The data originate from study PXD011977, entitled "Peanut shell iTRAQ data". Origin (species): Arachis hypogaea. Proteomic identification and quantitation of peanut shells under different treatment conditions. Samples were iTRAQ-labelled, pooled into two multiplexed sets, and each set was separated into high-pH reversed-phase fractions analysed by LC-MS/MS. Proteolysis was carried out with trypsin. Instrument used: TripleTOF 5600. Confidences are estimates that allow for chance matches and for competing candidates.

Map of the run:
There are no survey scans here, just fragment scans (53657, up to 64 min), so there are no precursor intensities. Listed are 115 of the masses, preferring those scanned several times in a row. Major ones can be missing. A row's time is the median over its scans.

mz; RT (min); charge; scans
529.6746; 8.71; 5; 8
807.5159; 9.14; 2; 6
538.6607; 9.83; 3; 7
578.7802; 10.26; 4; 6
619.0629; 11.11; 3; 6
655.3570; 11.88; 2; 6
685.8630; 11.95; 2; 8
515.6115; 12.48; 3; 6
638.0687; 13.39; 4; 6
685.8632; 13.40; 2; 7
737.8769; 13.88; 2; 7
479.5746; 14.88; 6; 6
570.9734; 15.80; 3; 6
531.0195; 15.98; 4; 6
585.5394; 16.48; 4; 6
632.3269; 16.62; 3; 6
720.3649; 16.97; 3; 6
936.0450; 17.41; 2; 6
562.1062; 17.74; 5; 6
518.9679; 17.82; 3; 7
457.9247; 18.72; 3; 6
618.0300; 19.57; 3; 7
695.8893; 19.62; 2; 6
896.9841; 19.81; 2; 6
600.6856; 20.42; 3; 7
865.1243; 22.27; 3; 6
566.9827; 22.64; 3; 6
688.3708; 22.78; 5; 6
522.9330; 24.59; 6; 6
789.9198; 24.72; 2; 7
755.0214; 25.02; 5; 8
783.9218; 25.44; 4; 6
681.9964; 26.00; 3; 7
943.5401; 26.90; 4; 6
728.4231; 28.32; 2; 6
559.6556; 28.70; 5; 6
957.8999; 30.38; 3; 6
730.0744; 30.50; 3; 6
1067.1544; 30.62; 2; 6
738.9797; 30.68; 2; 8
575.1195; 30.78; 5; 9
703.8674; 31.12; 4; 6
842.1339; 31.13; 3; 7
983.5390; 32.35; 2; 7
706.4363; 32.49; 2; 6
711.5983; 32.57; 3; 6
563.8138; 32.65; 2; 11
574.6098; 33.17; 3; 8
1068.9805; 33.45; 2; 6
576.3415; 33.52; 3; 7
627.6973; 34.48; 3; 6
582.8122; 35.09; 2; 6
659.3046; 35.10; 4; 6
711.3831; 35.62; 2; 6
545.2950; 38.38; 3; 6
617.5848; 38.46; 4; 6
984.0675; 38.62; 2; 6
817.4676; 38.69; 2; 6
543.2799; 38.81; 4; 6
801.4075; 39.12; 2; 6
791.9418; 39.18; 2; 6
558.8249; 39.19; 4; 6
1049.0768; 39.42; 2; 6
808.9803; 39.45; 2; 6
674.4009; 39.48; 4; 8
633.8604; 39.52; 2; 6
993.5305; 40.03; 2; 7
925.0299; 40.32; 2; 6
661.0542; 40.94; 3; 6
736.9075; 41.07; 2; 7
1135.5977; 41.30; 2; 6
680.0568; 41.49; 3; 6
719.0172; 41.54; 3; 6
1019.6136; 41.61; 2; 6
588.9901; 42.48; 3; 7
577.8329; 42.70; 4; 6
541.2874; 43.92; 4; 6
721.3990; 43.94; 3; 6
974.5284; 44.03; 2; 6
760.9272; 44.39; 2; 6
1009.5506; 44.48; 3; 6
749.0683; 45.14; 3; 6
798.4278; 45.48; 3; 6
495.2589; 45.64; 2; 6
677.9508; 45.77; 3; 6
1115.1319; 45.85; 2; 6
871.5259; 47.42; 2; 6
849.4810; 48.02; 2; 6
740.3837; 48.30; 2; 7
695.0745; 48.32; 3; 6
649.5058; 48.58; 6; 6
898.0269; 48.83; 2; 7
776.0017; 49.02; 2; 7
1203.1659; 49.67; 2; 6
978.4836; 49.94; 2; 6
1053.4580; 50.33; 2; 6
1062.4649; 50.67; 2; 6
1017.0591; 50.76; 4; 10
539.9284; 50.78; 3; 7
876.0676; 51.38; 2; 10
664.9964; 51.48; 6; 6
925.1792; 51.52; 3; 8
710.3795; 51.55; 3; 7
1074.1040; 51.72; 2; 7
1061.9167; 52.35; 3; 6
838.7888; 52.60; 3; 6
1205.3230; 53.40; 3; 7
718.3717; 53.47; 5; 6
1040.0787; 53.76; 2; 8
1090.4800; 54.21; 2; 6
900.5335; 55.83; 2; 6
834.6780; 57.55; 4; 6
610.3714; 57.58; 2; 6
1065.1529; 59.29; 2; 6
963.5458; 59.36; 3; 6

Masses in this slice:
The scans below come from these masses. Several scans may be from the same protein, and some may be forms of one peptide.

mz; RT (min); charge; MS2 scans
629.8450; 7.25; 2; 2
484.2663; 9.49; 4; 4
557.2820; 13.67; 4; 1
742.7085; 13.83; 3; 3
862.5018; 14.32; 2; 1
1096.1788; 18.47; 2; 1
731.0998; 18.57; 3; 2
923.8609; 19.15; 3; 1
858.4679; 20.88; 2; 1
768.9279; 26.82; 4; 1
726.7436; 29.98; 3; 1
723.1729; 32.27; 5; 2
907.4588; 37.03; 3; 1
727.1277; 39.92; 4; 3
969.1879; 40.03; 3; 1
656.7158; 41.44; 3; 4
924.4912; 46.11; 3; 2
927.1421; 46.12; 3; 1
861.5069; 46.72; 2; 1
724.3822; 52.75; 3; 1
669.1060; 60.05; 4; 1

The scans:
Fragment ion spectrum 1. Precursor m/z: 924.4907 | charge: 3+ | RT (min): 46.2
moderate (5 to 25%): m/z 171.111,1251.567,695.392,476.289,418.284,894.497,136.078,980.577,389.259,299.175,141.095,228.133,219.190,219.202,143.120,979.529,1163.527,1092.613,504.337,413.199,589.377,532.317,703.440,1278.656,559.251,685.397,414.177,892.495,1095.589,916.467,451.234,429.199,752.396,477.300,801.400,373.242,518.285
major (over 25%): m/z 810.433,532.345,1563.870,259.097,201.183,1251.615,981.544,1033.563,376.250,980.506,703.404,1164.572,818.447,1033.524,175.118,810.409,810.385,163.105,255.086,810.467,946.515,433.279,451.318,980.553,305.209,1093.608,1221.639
Top candidate: [+304.2054]-AGVYDIGIGAGLESMSQDNISTIR (99%)
Protein: acetyl-CoA C-acyltransferase (Ahy_A02g007440, A0A445EC89)
Fragment ions: 175.118 (y1) | 476.289 (y4) | 589.377 (y5) | 703.404 (y6) | 818.447 (y7) | 1033.524 (y9) | 1164.572 (y10) | 1251.615 (y11) | 376.250 (b1) | 433.279 (b2) | 532.345 (b3) | 695.392 (b4) | 810.433 (b5) | 980.553 (b7) | 1093.608 (b8) | 685.397 (y6-18) | 801.400 (y7-17) | 504.337 (a3) | 228.133 (int GIG) | 299.175 (int GIGA) | 136.078 (Y immonium)

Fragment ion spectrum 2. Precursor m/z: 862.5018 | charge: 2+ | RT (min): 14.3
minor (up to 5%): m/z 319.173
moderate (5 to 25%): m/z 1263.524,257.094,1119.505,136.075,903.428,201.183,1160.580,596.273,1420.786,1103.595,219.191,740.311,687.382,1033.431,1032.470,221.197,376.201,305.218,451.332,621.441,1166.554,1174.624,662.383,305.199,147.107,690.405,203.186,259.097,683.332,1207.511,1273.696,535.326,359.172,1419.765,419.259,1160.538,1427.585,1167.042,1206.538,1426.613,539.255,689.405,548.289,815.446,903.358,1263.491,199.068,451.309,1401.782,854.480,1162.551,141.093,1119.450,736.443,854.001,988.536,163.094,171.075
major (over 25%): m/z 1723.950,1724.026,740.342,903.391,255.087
Top candidate: unidentified

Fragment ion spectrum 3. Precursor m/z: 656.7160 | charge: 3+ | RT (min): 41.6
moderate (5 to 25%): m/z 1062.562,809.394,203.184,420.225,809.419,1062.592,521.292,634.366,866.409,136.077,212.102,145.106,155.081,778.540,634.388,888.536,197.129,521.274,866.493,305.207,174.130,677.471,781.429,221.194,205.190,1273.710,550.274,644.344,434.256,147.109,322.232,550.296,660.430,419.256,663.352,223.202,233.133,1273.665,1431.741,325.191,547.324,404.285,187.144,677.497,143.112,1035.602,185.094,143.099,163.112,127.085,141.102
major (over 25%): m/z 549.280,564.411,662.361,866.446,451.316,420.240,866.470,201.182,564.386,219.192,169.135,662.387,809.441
Top candidate: [+304.2054]-DEIFGPVQTILK[+304.2054] (99%)
Protein: aldehyde dehydrogenase (NAD(+)) (Ahy_A05g022516, A0A445D0R5)
Fragment ions: 451.316 (y1) | 564.411 (y2) | 677.497 (y3) | 778.540 (y4) | 420.240 (b1) | 549.280 (b2) | 662.361 (b3) | 809.441 (b4) | 866.446 (b5) | 1062.592 (b7) | 644.344 (b3-18) | 1273.665 (b9-18) | 521.292 (a2) | 634.366 (a3) | 155.081 (int GP) | 169.135 (int PV-28) | 197.129 (int PV) | 325.191 (int PVQ)

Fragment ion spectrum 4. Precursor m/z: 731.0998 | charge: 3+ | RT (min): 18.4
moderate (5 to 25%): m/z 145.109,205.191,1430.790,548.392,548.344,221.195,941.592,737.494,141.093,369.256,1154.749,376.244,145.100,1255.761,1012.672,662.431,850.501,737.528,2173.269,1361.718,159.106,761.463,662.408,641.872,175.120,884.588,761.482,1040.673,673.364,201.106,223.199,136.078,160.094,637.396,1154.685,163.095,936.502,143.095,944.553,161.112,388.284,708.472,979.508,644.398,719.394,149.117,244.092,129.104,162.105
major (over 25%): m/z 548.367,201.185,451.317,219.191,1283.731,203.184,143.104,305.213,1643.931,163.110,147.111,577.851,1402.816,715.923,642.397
Top candidate: [+304.2054]-K[+304.2054]FGVNEFVNPK[+304.2054] (99%)
Protein: Alcohol dehydrogenase 1 (Ahy_A07g033904, A0A445CAE3)
Fragment ions: 451.317 (y1) | 548.367 (y2) | 662.408 (y3) | 761.482 (y4) | 369.256 (b1^2+) | 884.588 (b2) | 941.592 (b3) | 1040.673 (b4) | 577.851 (b5^2+) | 715.923 (b7^2+) | 1643.931 (b9) | 644.398 (y3-18) | 719.394 (y10-17^2+) | 1012.672 (a4) | 305.213 (cleaved tag)

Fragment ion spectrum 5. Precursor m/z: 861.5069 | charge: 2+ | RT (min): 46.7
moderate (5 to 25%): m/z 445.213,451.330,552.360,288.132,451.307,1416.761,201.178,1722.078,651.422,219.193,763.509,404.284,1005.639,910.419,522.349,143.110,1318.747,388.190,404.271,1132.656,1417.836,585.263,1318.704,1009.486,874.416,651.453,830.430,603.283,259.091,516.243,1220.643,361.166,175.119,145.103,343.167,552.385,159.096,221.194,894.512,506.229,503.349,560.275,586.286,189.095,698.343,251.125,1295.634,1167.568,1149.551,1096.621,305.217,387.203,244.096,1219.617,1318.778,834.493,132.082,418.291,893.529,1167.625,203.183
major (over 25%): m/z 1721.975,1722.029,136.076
Top candidate: [+304.2054]-VVSFEEQVLVIR (90%)
Protein: COP9 signalosome complex subunit 4 (Ahy_A05g024316, A0A444Z4W5)
Fragment ions: 175.119 (y1) | 1132.656 (y9) | 1318.747 (y11) | 404.284 (b1) | 503.349 (b2) | 1318.704 (b9-17) | 1722.029 (parent) | 305.217 (cleaved tag)

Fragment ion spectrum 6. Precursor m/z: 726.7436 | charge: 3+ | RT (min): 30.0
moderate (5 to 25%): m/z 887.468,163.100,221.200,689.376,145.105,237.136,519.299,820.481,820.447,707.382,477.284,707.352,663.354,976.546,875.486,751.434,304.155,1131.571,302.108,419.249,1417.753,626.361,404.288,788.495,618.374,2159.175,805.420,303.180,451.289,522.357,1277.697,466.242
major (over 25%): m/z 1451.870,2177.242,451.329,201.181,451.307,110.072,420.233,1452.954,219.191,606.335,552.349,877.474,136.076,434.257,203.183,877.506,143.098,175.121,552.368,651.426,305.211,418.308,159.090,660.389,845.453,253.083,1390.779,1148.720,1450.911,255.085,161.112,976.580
Top candidate: [+304.2054]-DVSTIGVWDLHVTK[+304.2054] (99%)
Protein: CCT-theta (Ahy_A10g046958, A0A445B155)
Fragment ions: 451.307 (y1) | 552.368 (y2) | 651.426 (y3) | 788.495 (y4) | 451.289 (y5^2+) | 420.233 (b1) | 519.299 (b2) | 606.335 (b3) | 707.382 (b4) | 820.481 (b5) | 877.506 (b6) | 976.546 (b7) | 1390.779 (b10) | 689.376 (b4-18) | 110.072 (H immonium) | 159.090 (W immonium) | 305.211 (cleaved tag)

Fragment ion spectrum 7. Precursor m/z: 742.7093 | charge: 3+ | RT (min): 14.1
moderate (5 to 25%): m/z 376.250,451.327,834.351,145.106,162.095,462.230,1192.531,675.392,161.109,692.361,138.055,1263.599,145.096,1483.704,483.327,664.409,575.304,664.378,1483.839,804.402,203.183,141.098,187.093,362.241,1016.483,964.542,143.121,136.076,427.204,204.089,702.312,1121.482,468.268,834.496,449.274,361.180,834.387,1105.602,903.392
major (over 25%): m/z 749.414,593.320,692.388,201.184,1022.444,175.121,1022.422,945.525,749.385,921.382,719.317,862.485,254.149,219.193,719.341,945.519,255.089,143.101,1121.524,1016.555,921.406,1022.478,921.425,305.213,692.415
Top candidate: [+304.2054]-GSSGVGLTAAVTSDQETGER (99%)
Protein: DNA replication licensing factor MCM3 (Ahy_A03g010419, A0A445DM54)
Fragment ions: 175.121 (y1) | 361.180 (y3) | 462.230 (y4) | 719.341 (y6) | 834.351 (y7) | 921.382 (y8) | 1022.444 (y9) | 1121.524 (y10) | 1192.531 (y11) | 1263.599 (y12) | 449.274 (b2) | 593.320 (b4) | 692.388 (b5) | 749.414 (b6) | 862.485 (b7) | 1105.602 (b10) | 702.312 (y6-17) | 903.392 (y8-18) | 575.304 (b4-18) | 945.525 (b8-18) | 1016.555 (b9-18) | 834.496 (a7) | 305.213 (cleaved tag)

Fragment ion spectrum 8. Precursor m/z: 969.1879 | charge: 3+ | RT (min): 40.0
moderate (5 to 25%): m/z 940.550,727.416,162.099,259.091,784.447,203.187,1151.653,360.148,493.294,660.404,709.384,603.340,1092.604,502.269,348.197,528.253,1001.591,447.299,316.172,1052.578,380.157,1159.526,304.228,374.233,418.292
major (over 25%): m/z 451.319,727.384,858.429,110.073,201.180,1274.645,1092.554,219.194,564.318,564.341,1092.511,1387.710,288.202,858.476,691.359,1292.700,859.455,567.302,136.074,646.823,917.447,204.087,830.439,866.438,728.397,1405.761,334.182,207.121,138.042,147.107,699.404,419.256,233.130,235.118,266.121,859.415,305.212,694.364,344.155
Top candidate: [+304.2054]-STAYMPHLSLIYGDLTEEEK[+304.2054] (99%)
Protein: Cyclic phosphodiesterase (Ahy_B03g061660, A0A444ZRF3)
Fragment ions: 451.319 (y1) | 1052.578 (y6) | 1387.710 (y9) | 493.294 (b2) | 564.341 (b3) | 727.384 (b4) | 858.429 (b5) | 1092.554 (b7) | 646.823 (b9^2+) | 1405.761 (b10) | 709.384 (b4-18) | 1274.645 (b9-18) | 694.364 (b10-18^2+) | 699.404 (a4) | 830.439 (a5) | 110.073 (H immonium) | 136.074 (Y immonium) | 305.212 (cleaved tag)

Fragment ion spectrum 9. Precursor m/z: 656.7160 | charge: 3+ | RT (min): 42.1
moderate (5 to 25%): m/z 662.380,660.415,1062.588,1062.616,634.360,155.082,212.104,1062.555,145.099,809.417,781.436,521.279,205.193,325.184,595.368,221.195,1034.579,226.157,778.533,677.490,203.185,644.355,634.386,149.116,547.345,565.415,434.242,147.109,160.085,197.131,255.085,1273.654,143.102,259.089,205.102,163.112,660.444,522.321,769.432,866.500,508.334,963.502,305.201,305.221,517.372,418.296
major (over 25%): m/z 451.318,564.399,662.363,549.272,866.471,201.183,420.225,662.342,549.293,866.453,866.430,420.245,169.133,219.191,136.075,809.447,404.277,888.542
The same precursor as scan 3 and at about the same time. Shared peaks include scan 3's b3, b4, b5, b7, y1, y2, y3 and y4.
Top candidate: [+304.2054]-DEIFGPVQTILK[+304.2054] (99%)
Protein: aldehyde dehydrogenase (NAD(+)) (Ahy_A05g022516, A0A445D0R5)
Fragment ions: 451.318 (y1) | 564.399 (y2) | 677.490 (y3) | 778.533 (y4) | 420.245 (b1) | 549.272 (b2) | 662.363 (b3) | 809.447 (b4) | 866.453 (b5) | 963.502 (b6) | 1062.588 (b7) | 644.355 (b3-18) | 1273.654 (b9-18) | 521.279 (a2) | 634.360 (a3) | 781.436 (a4) | 1034.579 (a7)

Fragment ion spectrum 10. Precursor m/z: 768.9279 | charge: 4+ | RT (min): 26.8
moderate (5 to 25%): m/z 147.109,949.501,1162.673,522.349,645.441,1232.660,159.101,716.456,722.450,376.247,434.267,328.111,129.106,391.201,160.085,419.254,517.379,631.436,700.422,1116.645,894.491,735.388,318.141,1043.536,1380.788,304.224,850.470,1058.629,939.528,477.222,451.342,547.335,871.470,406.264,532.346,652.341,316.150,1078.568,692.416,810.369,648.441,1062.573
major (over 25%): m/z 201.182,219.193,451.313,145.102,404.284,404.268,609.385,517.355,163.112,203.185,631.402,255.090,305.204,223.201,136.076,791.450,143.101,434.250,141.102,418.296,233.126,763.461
Top candidate: [+304.2054]-VLNC[+57.0215]PYGSPSVK[+304.2054]PDDLLSAK[+304.2054] (90%)
Protein: SSD domain-containing protein (Ahy_B07g088955, A0A444YG35)
Fragment ions: 451.313 (y1) | 522.349 (y2) | 609.385 (y3) | 1162.673 (y8) | 404.284 (b1) | 517.355 (b2) | 631.402 (b3) | 791.450 (b4) | 1232.660 (b17^2+) | 871.470 (b5-17) | 318.141 (int PYG) | 328.111 (int PDD) | 716.456 (int PSVK[+304.2054]) | 136.076 (Y immonium)

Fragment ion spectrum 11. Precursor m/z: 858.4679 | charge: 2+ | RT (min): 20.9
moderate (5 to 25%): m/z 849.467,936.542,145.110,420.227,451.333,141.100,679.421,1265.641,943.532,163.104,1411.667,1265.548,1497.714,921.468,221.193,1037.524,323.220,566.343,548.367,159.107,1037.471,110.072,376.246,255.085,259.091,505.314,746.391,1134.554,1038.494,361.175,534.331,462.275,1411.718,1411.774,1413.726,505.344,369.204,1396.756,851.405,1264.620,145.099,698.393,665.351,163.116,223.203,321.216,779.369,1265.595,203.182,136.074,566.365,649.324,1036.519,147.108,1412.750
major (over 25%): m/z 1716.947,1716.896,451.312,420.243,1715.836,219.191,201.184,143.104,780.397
Top candidate: [+304.2054]-DLMDAADIDK[+304.2054] picked at isotope +1 (99%)
Protein: non-specific serine/threonine protein kinase (Ahy_A03g012312, A0A445DT14)
Fragment ions: 451.312 (y1) | 566.343 (y2) | 679.421 (y3) | 936.542 (y6) | 420.243 (b1) | 921.468 (b6) | 1264.620 (b9)

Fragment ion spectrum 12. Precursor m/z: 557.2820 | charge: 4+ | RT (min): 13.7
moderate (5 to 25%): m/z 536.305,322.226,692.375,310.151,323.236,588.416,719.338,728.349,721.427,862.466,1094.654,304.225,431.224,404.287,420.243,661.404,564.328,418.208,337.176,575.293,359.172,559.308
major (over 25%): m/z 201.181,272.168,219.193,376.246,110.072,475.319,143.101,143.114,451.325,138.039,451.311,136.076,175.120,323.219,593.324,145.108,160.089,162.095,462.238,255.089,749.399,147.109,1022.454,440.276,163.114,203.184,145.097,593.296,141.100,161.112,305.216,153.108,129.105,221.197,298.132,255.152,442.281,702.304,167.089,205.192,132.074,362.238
Same neutral mass as scan 7, at another charge and at about the same time. The peaks in common include that scan's b4, b5, b6, y1, y4, y6 and y9.
Top candidate: [+304.2054]-GSSGVGLTAAVTSDQETGER (90%)
Protein: DNA replication licensing factor MCM3 (Ahy_A03g010419, A0A445DM54)
Fragment ions: 175.120 (y1) | 462.238 (y4) | 719.338 (y6) | 1022.454 (y9) | 362.238 (b1) | 536.305 (b3) | 593.324 (b4) | 692.375 (b5) | 749.399 (b6) | 702.304 (y6-17) | 305.216 (cleaved tag)

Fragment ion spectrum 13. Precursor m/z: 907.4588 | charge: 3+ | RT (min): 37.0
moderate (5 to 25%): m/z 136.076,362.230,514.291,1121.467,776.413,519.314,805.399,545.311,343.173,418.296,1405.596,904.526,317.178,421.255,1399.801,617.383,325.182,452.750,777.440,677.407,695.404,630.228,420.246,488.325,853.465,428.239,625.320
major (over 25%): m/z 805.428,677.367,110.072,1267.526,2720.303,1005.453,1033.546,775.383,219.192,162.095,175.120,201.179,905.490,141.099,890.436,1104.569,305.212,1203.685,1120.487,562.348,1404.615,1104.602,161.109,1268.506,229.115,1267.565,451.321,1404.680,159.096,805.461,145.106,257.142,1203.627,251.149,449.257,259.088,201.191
Top candidate: [+304.2054]-GSIDQVEAVIHFDDDTEELQR (99%)
Protein: COP9 signalosome complex subunit 4 (Ahy_A05g024316, A0A444Z4W5)
Fragment ions: 175.120 (y1) | 545.311 (y4) | 775.383 (y6) | 890.436 (y7) | 1005.453 (y8) | 1120.487 (y9) | 1267.526 (y10) | 1404.615 (y11) | 362.230 (b1) | 562.348 (b3) | 677.367 (b4) | 805.428 (b5) | 1033.546 (b7) | 1104.569 (b8) | 777.440 (a5) | 421.255 (int AVIH) | 110.072 (H immonium) | 305.212 (cleaved tag)

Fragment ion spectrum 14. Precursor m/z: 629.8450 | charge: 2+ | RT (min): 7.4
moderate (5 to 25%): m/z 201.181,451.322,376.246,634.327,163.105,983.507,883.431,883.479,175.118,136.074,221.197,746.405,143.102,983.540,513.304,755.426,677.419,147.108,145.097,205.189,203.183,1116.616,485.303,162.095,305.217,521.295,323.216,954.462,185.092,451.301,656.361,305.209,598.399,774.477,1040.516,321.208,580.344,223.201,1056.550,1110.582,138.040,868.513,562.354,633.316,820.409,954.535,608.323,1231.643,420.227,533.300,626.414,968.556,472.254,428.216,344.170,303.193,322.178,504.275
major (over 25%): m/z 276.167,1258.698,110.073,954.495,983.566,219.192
Top candidate: [+304.2054]-AHIEIDTR (99%)
Protein: Ureidoglycolate hydrolase (Ahy_B09g097930, A0A444XQR9)
Fragment ions: 175.118 (y1) | 276.167 (y2) | 504.275 (y4) | 633.316 (y5) | 746.405 (y6) | 376.246 (b1) | 513.304 (b2) | 755.426 (b4) | 868.513 (b5) | 983.540 (b6) | 485.303 (a2) | 598.399 (a3) | 1258.698 (parent) | 110.073 (H immonium) | 305.209 (cleaved tag)

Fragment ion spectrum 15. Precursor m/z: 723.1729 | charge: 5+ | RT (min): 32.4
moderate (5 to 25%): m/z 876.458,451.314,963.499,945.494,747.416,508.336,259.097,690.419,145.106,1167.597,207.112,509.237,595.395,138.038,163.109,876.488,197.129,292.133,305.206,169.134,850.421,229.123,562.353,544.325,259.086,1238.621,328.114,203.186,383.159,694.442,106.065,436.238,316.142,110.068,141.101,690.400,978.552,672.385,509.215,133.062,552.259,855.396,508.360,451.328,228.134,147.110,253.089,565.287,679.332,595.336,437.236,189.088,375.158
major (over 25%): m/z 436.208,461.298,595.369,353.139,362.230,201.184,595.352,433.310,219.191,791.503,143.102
Top candidate: [+304.2054]-LLNGSGLNLSTHLSNHSNGDGLDLSPVSGK[+304.2054] (60%)
Protein: SHSP domain-containing protein (Ahy_B02g058993, A0A445AFV3), if the peptide is right
Fragment ions: 451.314 (y1) | 508.336 (y2) | 595.369 (y3) | 694.442 (y4) | 791.503 (y5) | 747.416 (b12-18^2+)

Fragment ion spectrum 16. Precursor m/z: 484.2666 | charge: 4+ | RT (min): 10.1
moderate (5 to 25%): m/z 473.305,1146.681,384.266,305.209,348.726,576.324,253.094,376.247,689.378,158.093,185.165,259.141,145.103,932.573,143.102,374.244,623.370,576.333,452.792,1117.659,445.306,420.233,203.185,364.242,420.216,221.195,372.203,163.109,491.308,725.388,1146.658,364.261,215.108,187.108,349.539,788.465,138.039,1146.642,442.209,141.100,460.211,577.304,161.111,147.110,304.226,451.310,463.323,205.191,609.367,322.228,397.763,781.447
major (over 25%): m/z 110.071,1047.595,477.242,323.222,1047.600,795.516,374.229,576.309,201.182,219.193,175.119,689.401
Top candidate: [+304.2054]-DTEVQRIVQILC[+57.0215]R (60%)
Protein: Clp R domain-containing protein (Ahy_A08g041039, A0A445C1F5), if the peptide is right
Fragment ions: 175.119 (y1) | 689.378 (y5) | 1146.642 (b7) | 158.093 (y1-17)

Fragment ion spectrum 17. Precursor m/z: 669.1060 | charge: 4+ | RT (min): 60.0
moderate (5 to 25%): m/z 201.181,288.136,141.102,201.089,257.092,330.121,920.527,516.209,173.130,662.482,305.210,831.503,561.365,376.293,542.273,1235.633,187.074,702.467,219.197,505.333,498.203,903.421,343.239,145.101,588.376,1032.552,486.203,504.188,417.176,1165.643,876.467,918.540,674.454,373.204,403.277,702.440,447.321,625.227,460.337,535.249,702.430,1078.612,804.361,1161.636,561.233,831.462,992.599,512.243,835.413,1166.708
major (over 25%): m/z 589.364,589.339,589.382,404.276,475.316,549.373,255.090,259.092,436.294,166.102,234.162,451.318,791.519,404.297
Top candidate: unidentified

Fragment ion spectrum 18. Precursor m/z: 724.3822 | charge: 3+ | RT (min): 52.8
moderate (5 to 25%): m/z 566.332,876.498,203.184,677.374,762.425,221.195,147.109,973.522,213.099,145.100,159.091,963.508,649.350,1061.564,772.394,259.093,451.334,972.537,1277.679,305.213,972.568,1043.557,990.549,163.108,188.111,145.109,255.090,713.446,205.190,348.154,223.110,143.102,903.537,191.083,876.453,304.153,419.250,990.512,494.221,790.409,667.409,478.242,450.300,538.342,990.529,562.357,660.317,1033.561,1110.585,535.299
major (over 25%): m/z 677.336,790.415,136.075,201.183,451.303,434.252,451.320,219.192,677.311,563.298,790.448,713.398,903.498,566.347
Top candidate: [+304.2054]-EENLLSAFSYFDK[+304.2054] (99%)
Protein: non-specific serine/threonine protein kinase (Ahy_A03g012312, A0A445DT14)
Fragment ions: 451.320 (y1) | 566.347 (y2) | 963.508 (y5) | 1110.585 (y6) | 434.252 (b1) | 563.298 (b2) | 677.336 (b3) | 790.415 (b4) | 903.498 (b5) | 990.549 (b6) | 1061.564 (b7) | 660.317 (b3-17) | 972.537 (b6-18) | 973.522 (b6-17) | 1043.557 (b7-18) | 1277.679 (b9-18) | 535.299 (a2) | 649.350 (a3) | 762.425 (a4) | 136.075 (Y immonium) | 305.213 (cleaved tag)

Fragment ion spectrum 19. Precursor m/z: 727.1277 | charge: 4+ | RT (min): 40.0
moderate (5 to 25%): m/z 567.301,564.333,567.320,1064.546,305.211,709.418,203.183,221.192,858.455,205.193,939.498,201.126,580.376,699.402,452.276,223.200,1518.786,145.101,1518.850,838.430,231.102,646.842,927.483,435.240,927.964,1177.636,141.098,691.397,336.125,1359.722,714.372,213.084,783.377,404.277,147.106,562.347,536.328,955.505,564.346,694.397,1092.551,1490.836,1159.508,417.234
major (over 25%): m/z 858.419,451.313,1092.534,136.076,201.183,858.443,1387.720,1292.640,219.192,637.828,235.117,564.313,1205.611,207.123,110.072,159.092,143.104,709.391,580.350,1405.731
Same neutral mass as scan 8, at another charge and at about the same time. Recurring here: scan 8's b3, b5, b7, b10 and y1.
Top candidate: [+304.2054]-STAYMPHLSLIYGDLTEEEK[+304.2054] (99%)
Protein: Cyclic phosphodiesterase (Ahy_B03g061660, A0A444ZRF3)
Fragment ions: 451.313 (y1) | 580.350 (y2) | 709.391 (y3) | 838.430 (y4) | 939.498 (y5) | 564.333 (b3) | 858.443 (b5) | 1092.551 (b7) | 1205.611 (b8) | 1292.640 (b9) | 646.842 (b9^2+) | 1405.731 (b10) | 1518.850 (b11) | 927.483 (b14^2+) | 562.347 (y2-18) | 691.397 (y3-18) | 637.828 (b9-18^2+) | 1387.720 (b10-18) | 536.328 (a3) | 1064.546 (a7) | 1177.636 (a8) | 1490.836 (a11) | 207.123 (int PH-28) | 235.117 (int PH) | 110.072 (H immonium) | 136.076 (Y immonium) | 305.211 (cleaved tag)

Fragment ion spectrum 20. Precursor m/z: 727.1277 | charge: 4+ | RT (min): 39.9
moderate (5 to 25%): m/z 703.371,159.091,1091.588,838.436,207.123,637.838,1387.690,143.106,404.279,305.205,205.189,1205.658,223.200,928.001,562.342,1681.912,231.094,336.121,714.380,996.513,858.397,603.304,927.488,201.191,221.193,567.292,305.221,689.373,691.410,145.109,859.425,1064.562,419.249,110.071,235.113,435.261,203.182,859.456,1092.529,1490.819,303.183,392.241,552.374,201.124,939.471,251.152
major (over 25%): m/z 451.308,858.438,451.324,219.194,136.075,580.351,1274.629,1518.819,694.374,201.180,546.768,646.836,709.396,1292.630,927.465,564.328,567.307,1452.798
The same precursor as scan 19 and at about the same time. The peaks in common include scan 19's b9, b9^2+, b11, b14^2+, y1, y2, y3 and y4.
Top candidate: [+304.2054]-STAYMPHLSLIYGDLTEEEK[+304.2054] (99%)
Protein: Cyclic phosphodiesterase (Ahy_B03g061660, A0A444ZRF3)
Fragment ions: 451.324 (y1) | 580.351 (y2) | 709.396 (y3) | 838.436 (y4) | 939.471 (y5) | 1387.690 (y9) | 392.241 (b1) | 564.328 (b3) | 858.438 (b5) | 1092.529 (b7) | 546.768 (b7^2+) | 603.304 (b8^2+) | 1292.630 (b9) | 646.836 (b9^2+) | 703.371 (b10^2+) | 1518.819 (b11) | 1681.912 (b12) | 927.465 (b14^2+) | 562.342 (y2-18) | 1274.629 (b9-18) | 637.838 (b9-18^2+) | 694.374 (b10-18^2+) | 1490.819 (a11) | 201.124 (int LS) | 231.094 (int TE) | 110.071 (H immonium) | 136.075 (Y immonium)

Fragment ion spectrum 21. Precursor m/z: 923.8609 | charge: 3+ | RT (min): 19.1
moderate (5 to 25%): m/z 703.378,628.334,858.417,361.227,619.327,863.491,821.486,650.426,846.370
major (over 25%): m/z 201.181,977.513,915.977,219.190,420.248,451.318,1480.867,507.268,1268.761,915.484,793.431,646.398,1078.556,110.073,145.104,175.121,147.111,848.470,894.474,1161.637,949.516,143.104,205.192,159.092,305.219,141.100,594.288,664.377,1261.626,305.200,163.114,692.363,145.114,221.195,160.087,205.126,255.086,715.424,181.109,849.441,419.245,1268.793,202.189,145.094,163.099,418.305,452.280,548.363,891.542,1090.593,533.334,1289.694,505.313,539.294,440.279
Top candidate: [+304.2054]-DILSDELAQPN[+0.9840]GNVDK[+304.2054]K[+304.2054] (85%)
Protein: SUMO-activating enzyme subunit (Ahy_B08g089835, A0A444XYY5)
Fragment ions: 451.318 (y1) | 1268.793 (y6) | 1480.867 (y8) | 420.248 (b1) | 533.334 (b2) | 646.398 (b3) | 848.470 (b5) | 977.513 (b6) | 1090.593 (b7) | 1161.637 (b8) | 1289.694 (b9) | 715.424 (b4-18) | 949.516 (a6)

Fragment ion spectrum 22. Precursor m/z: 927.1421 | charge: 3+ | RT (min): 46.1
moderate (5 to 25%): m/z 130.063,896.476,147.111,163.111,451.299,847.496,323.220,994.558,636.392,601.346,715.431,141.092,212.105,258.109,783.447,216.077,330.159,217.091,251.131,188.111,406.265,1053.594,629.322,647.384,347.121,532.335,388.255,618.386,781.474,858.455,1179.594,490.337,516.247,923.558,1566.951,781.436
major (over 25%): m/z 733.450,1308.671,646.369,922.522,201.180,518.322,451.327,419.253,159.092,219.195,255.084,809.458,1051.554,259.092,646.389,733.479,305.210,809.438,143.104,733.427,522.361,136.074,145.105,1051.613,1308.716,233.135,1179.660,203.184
Top candidate: [+304.2054]-NVQYLEQEWC[+57.0215]MFNPNAK[+304.2054] (99%)
Protein: glucan endo-1,3-beta-D-glucosidase (Ahy_A06g029281, A0A445CSY3)
Fragment ions: 451.327 (y1) | 522.361 (y2) | 636.392 (y3) | 733.450 (y4) | 847.496 (y5) | 994.558 (y6) | 419.253 (b1) | 518.322 (b2) | 646.389 (b3) | 809.438 (b4) | 922.522 (b5) | 1051.554 (b6) | 1308.671 (b8) | 490.337 (a2) | 618.386 (a3) | 136.074 (Y immonium) | 159.092 (W immonium) | 305.210 (cleaved tag)

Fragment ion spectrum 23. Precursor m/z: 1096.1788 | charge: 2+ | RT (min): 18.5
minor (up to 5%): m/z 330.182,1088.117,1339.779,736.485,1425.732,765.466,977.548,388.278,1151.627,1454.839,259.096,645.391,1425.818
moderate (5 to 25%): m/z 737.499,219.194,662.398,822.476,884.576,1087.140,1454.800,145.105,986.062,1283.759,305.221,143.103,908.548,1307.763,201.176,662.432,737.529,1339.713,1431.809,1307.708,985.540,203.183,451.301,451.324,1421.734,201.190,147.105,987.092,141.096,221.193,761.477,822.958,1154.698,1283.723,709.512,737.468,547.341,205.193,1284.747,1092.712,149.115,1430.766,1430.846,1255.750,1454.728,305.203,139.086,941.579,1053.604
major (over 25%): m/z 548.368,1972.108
Same neutral mass as scan 4, at another charge and at about the same time. Recurring here: scan 4's b2, b3, y1, y2, y3 and y4.
Top candidate: [+304.2054]-K[+304.2054]FGVNEFVNPK[+304.2054] (99%)
Protein: Alcohol dehydrogenase 1 (Ahy_A07g033904, A0A445CAE3)
Fragment ions: 451.324 (y1) | 548.368 (y2) | 662.398 (y3) | 761.477 (y4) | 908.548 (y5) | 1151.627 (y7) | 1307.708 (y9) | 1454.800 (y10) | 737.499 (b1) | 884.576 (b2) | 941.579 (b3) | 1154.698 (b5) | 1283.759 (b6) | 1430.846 (b7) | 822.476 (b9^2+) | 645.391 (y3-17) | 709.512 (a1) | 1255.750 (a6) | 1087.140 (parent-18^2+)

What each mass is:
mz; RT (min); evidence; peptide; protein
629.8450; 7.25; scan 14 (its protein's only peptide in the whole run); [+304.2054]-AHIEIDTR; Ureidoglycolate hydrolase (A0A444XQR9) (rests on one peptide)
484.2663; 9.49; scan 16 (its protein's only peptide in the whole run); [+304.2054]-DTEVQRIVQILC[+57.0215]R (uncertain); Clp R domain-containing protein (A0A445C1F5), if the peptide is right (rests on one peptide)
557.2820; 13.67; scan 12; [+304.2054]-GSSGVGLTAAVTSDQETGER; DNA replication licensing factor MCM3 (A0A445DM54)
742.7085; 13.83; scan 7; [+304.2054]-GSSGVGLTAAVTSDQETGER; DNA replication licensing factor MCM3 (A0A445DM54)
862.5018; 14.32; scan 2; unknown; -
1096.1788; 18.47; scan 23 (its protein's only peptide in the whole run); [+304.2054]-K[+304.2054]FGVNEFVNPK[+304.2054]; Alcohol dehydrogenase 1 (A0A445CAE3) (rests on one peptide)
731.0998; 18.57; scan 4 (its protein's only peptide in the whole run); [+304.2054]-K[+304.2054]FGVNEFVNPK[+304.2054]; Alcohol dehydrogenase 1 (A0A445CAE3) (rests on one peptide)
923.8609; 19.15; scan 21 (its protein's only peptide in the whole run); [+304.2054]-DILSDELAQPN[+0.9840]GNVDK[+304.2054]K[+304.2054]; SUMO-activating enzyme subunit (A0A444XYY5) (rests on one peptide)
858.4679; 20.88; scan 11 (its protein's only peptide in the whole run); [+304.2054]-DLMDAADIDK[+304.2054] picked at isotope +1; non-specific serine/threonine protein kinase (A0A445DT14) (rests on one peptide)
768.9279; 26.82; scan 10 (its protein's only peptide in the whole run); [+304.2054]-VLNC[+57.0215]PYGSPSVK[+304.2054]PDDLLSAK[+304.2054]; SSD domain-containing protein (A0A444YG35) (rests on one peptide)
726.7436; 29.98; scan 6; [+304.2054]-DVSTIGVWDLHVTK[+304.2054]; CCT-theta (A0A445B155)
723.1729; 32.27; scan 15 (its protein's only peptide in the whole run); [+304.2054]-LLNGSGLNLSTHLSNHSNGDGLDLSPVSGK[+304.2054] (uncertain); SHSP domain-containing protein (A0A445AFV3), if the peptide is right (rests on one peptide)
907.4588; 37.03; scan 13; [+304.2054]-GSIDQVEAVIHFDDDTEELQR; COP9 signalosome complex subunit 4 (A0A444Z4W5)
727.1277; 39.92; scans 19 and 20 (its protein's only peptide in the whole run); [+304.2054]-STAYMPHLSLIYGDLTEEEK[+304.2054]; Cyclic phosphodiesterase (A0A444ZRF3) (rests on one peptide)
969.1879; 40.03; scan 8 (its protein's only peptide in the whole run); [+304.2054]-STAYMPHLSLIYGDLTEEEK[+304.2054]; Cyclic phosphodiesterase (A0A444ZRF3) (rests on one peptide)
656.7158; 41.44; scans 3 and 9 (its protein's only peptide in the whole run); [+304.2054]-DEIFGPVQTILK[+304.2054]; aldehyde dehydrogenase (NAD(+)) (A0A445D0R5) (rests on one peptide)
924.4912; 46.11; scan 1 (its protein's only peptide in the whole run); [+304.2054]-AGVYDIGIGAGLESMSQDNISTIR; acetyl-CoA C-acyltransferase (A0A445EC89) (rests on one peptide)
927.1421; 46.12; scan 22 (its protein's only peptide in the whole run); [+304.2054]-NVQYLEQEWC[+57.0215]MFNPNAK[+304.2054]; glucan endo-1,3-beta-D-glucosidase (A0A445CSY3) (rests on one peptide)
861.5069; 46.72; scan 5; [+304.2054]-VVSFEEQVLVIR; COP9 signalosome complex subunit 4 (A0A444Z4W5)
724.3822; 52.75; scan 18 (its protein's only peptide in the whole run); [+304.2054]-EENLLSAFSYFDK[+304.2054]; non-specific serine/threonine protein kinase (A0A445DT14) (rests on one peptide)
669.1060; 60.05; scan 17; unknown; -

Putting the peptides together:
- Scans 5 and 13: 2 peptides of COP9 signalosome complex subunit 4 (Ahy_A05g024316, A0A444Z4W5). These scans cover residues 88-99 and 349-369 of its 397 residues.
- Scans 11 and 18: 2 peptides of non-specific serine/threonine protein kinase (Ahy_A03g012312, A0A445DT14). These scans cover residues 372-381 and 403-415 of its 501 residues.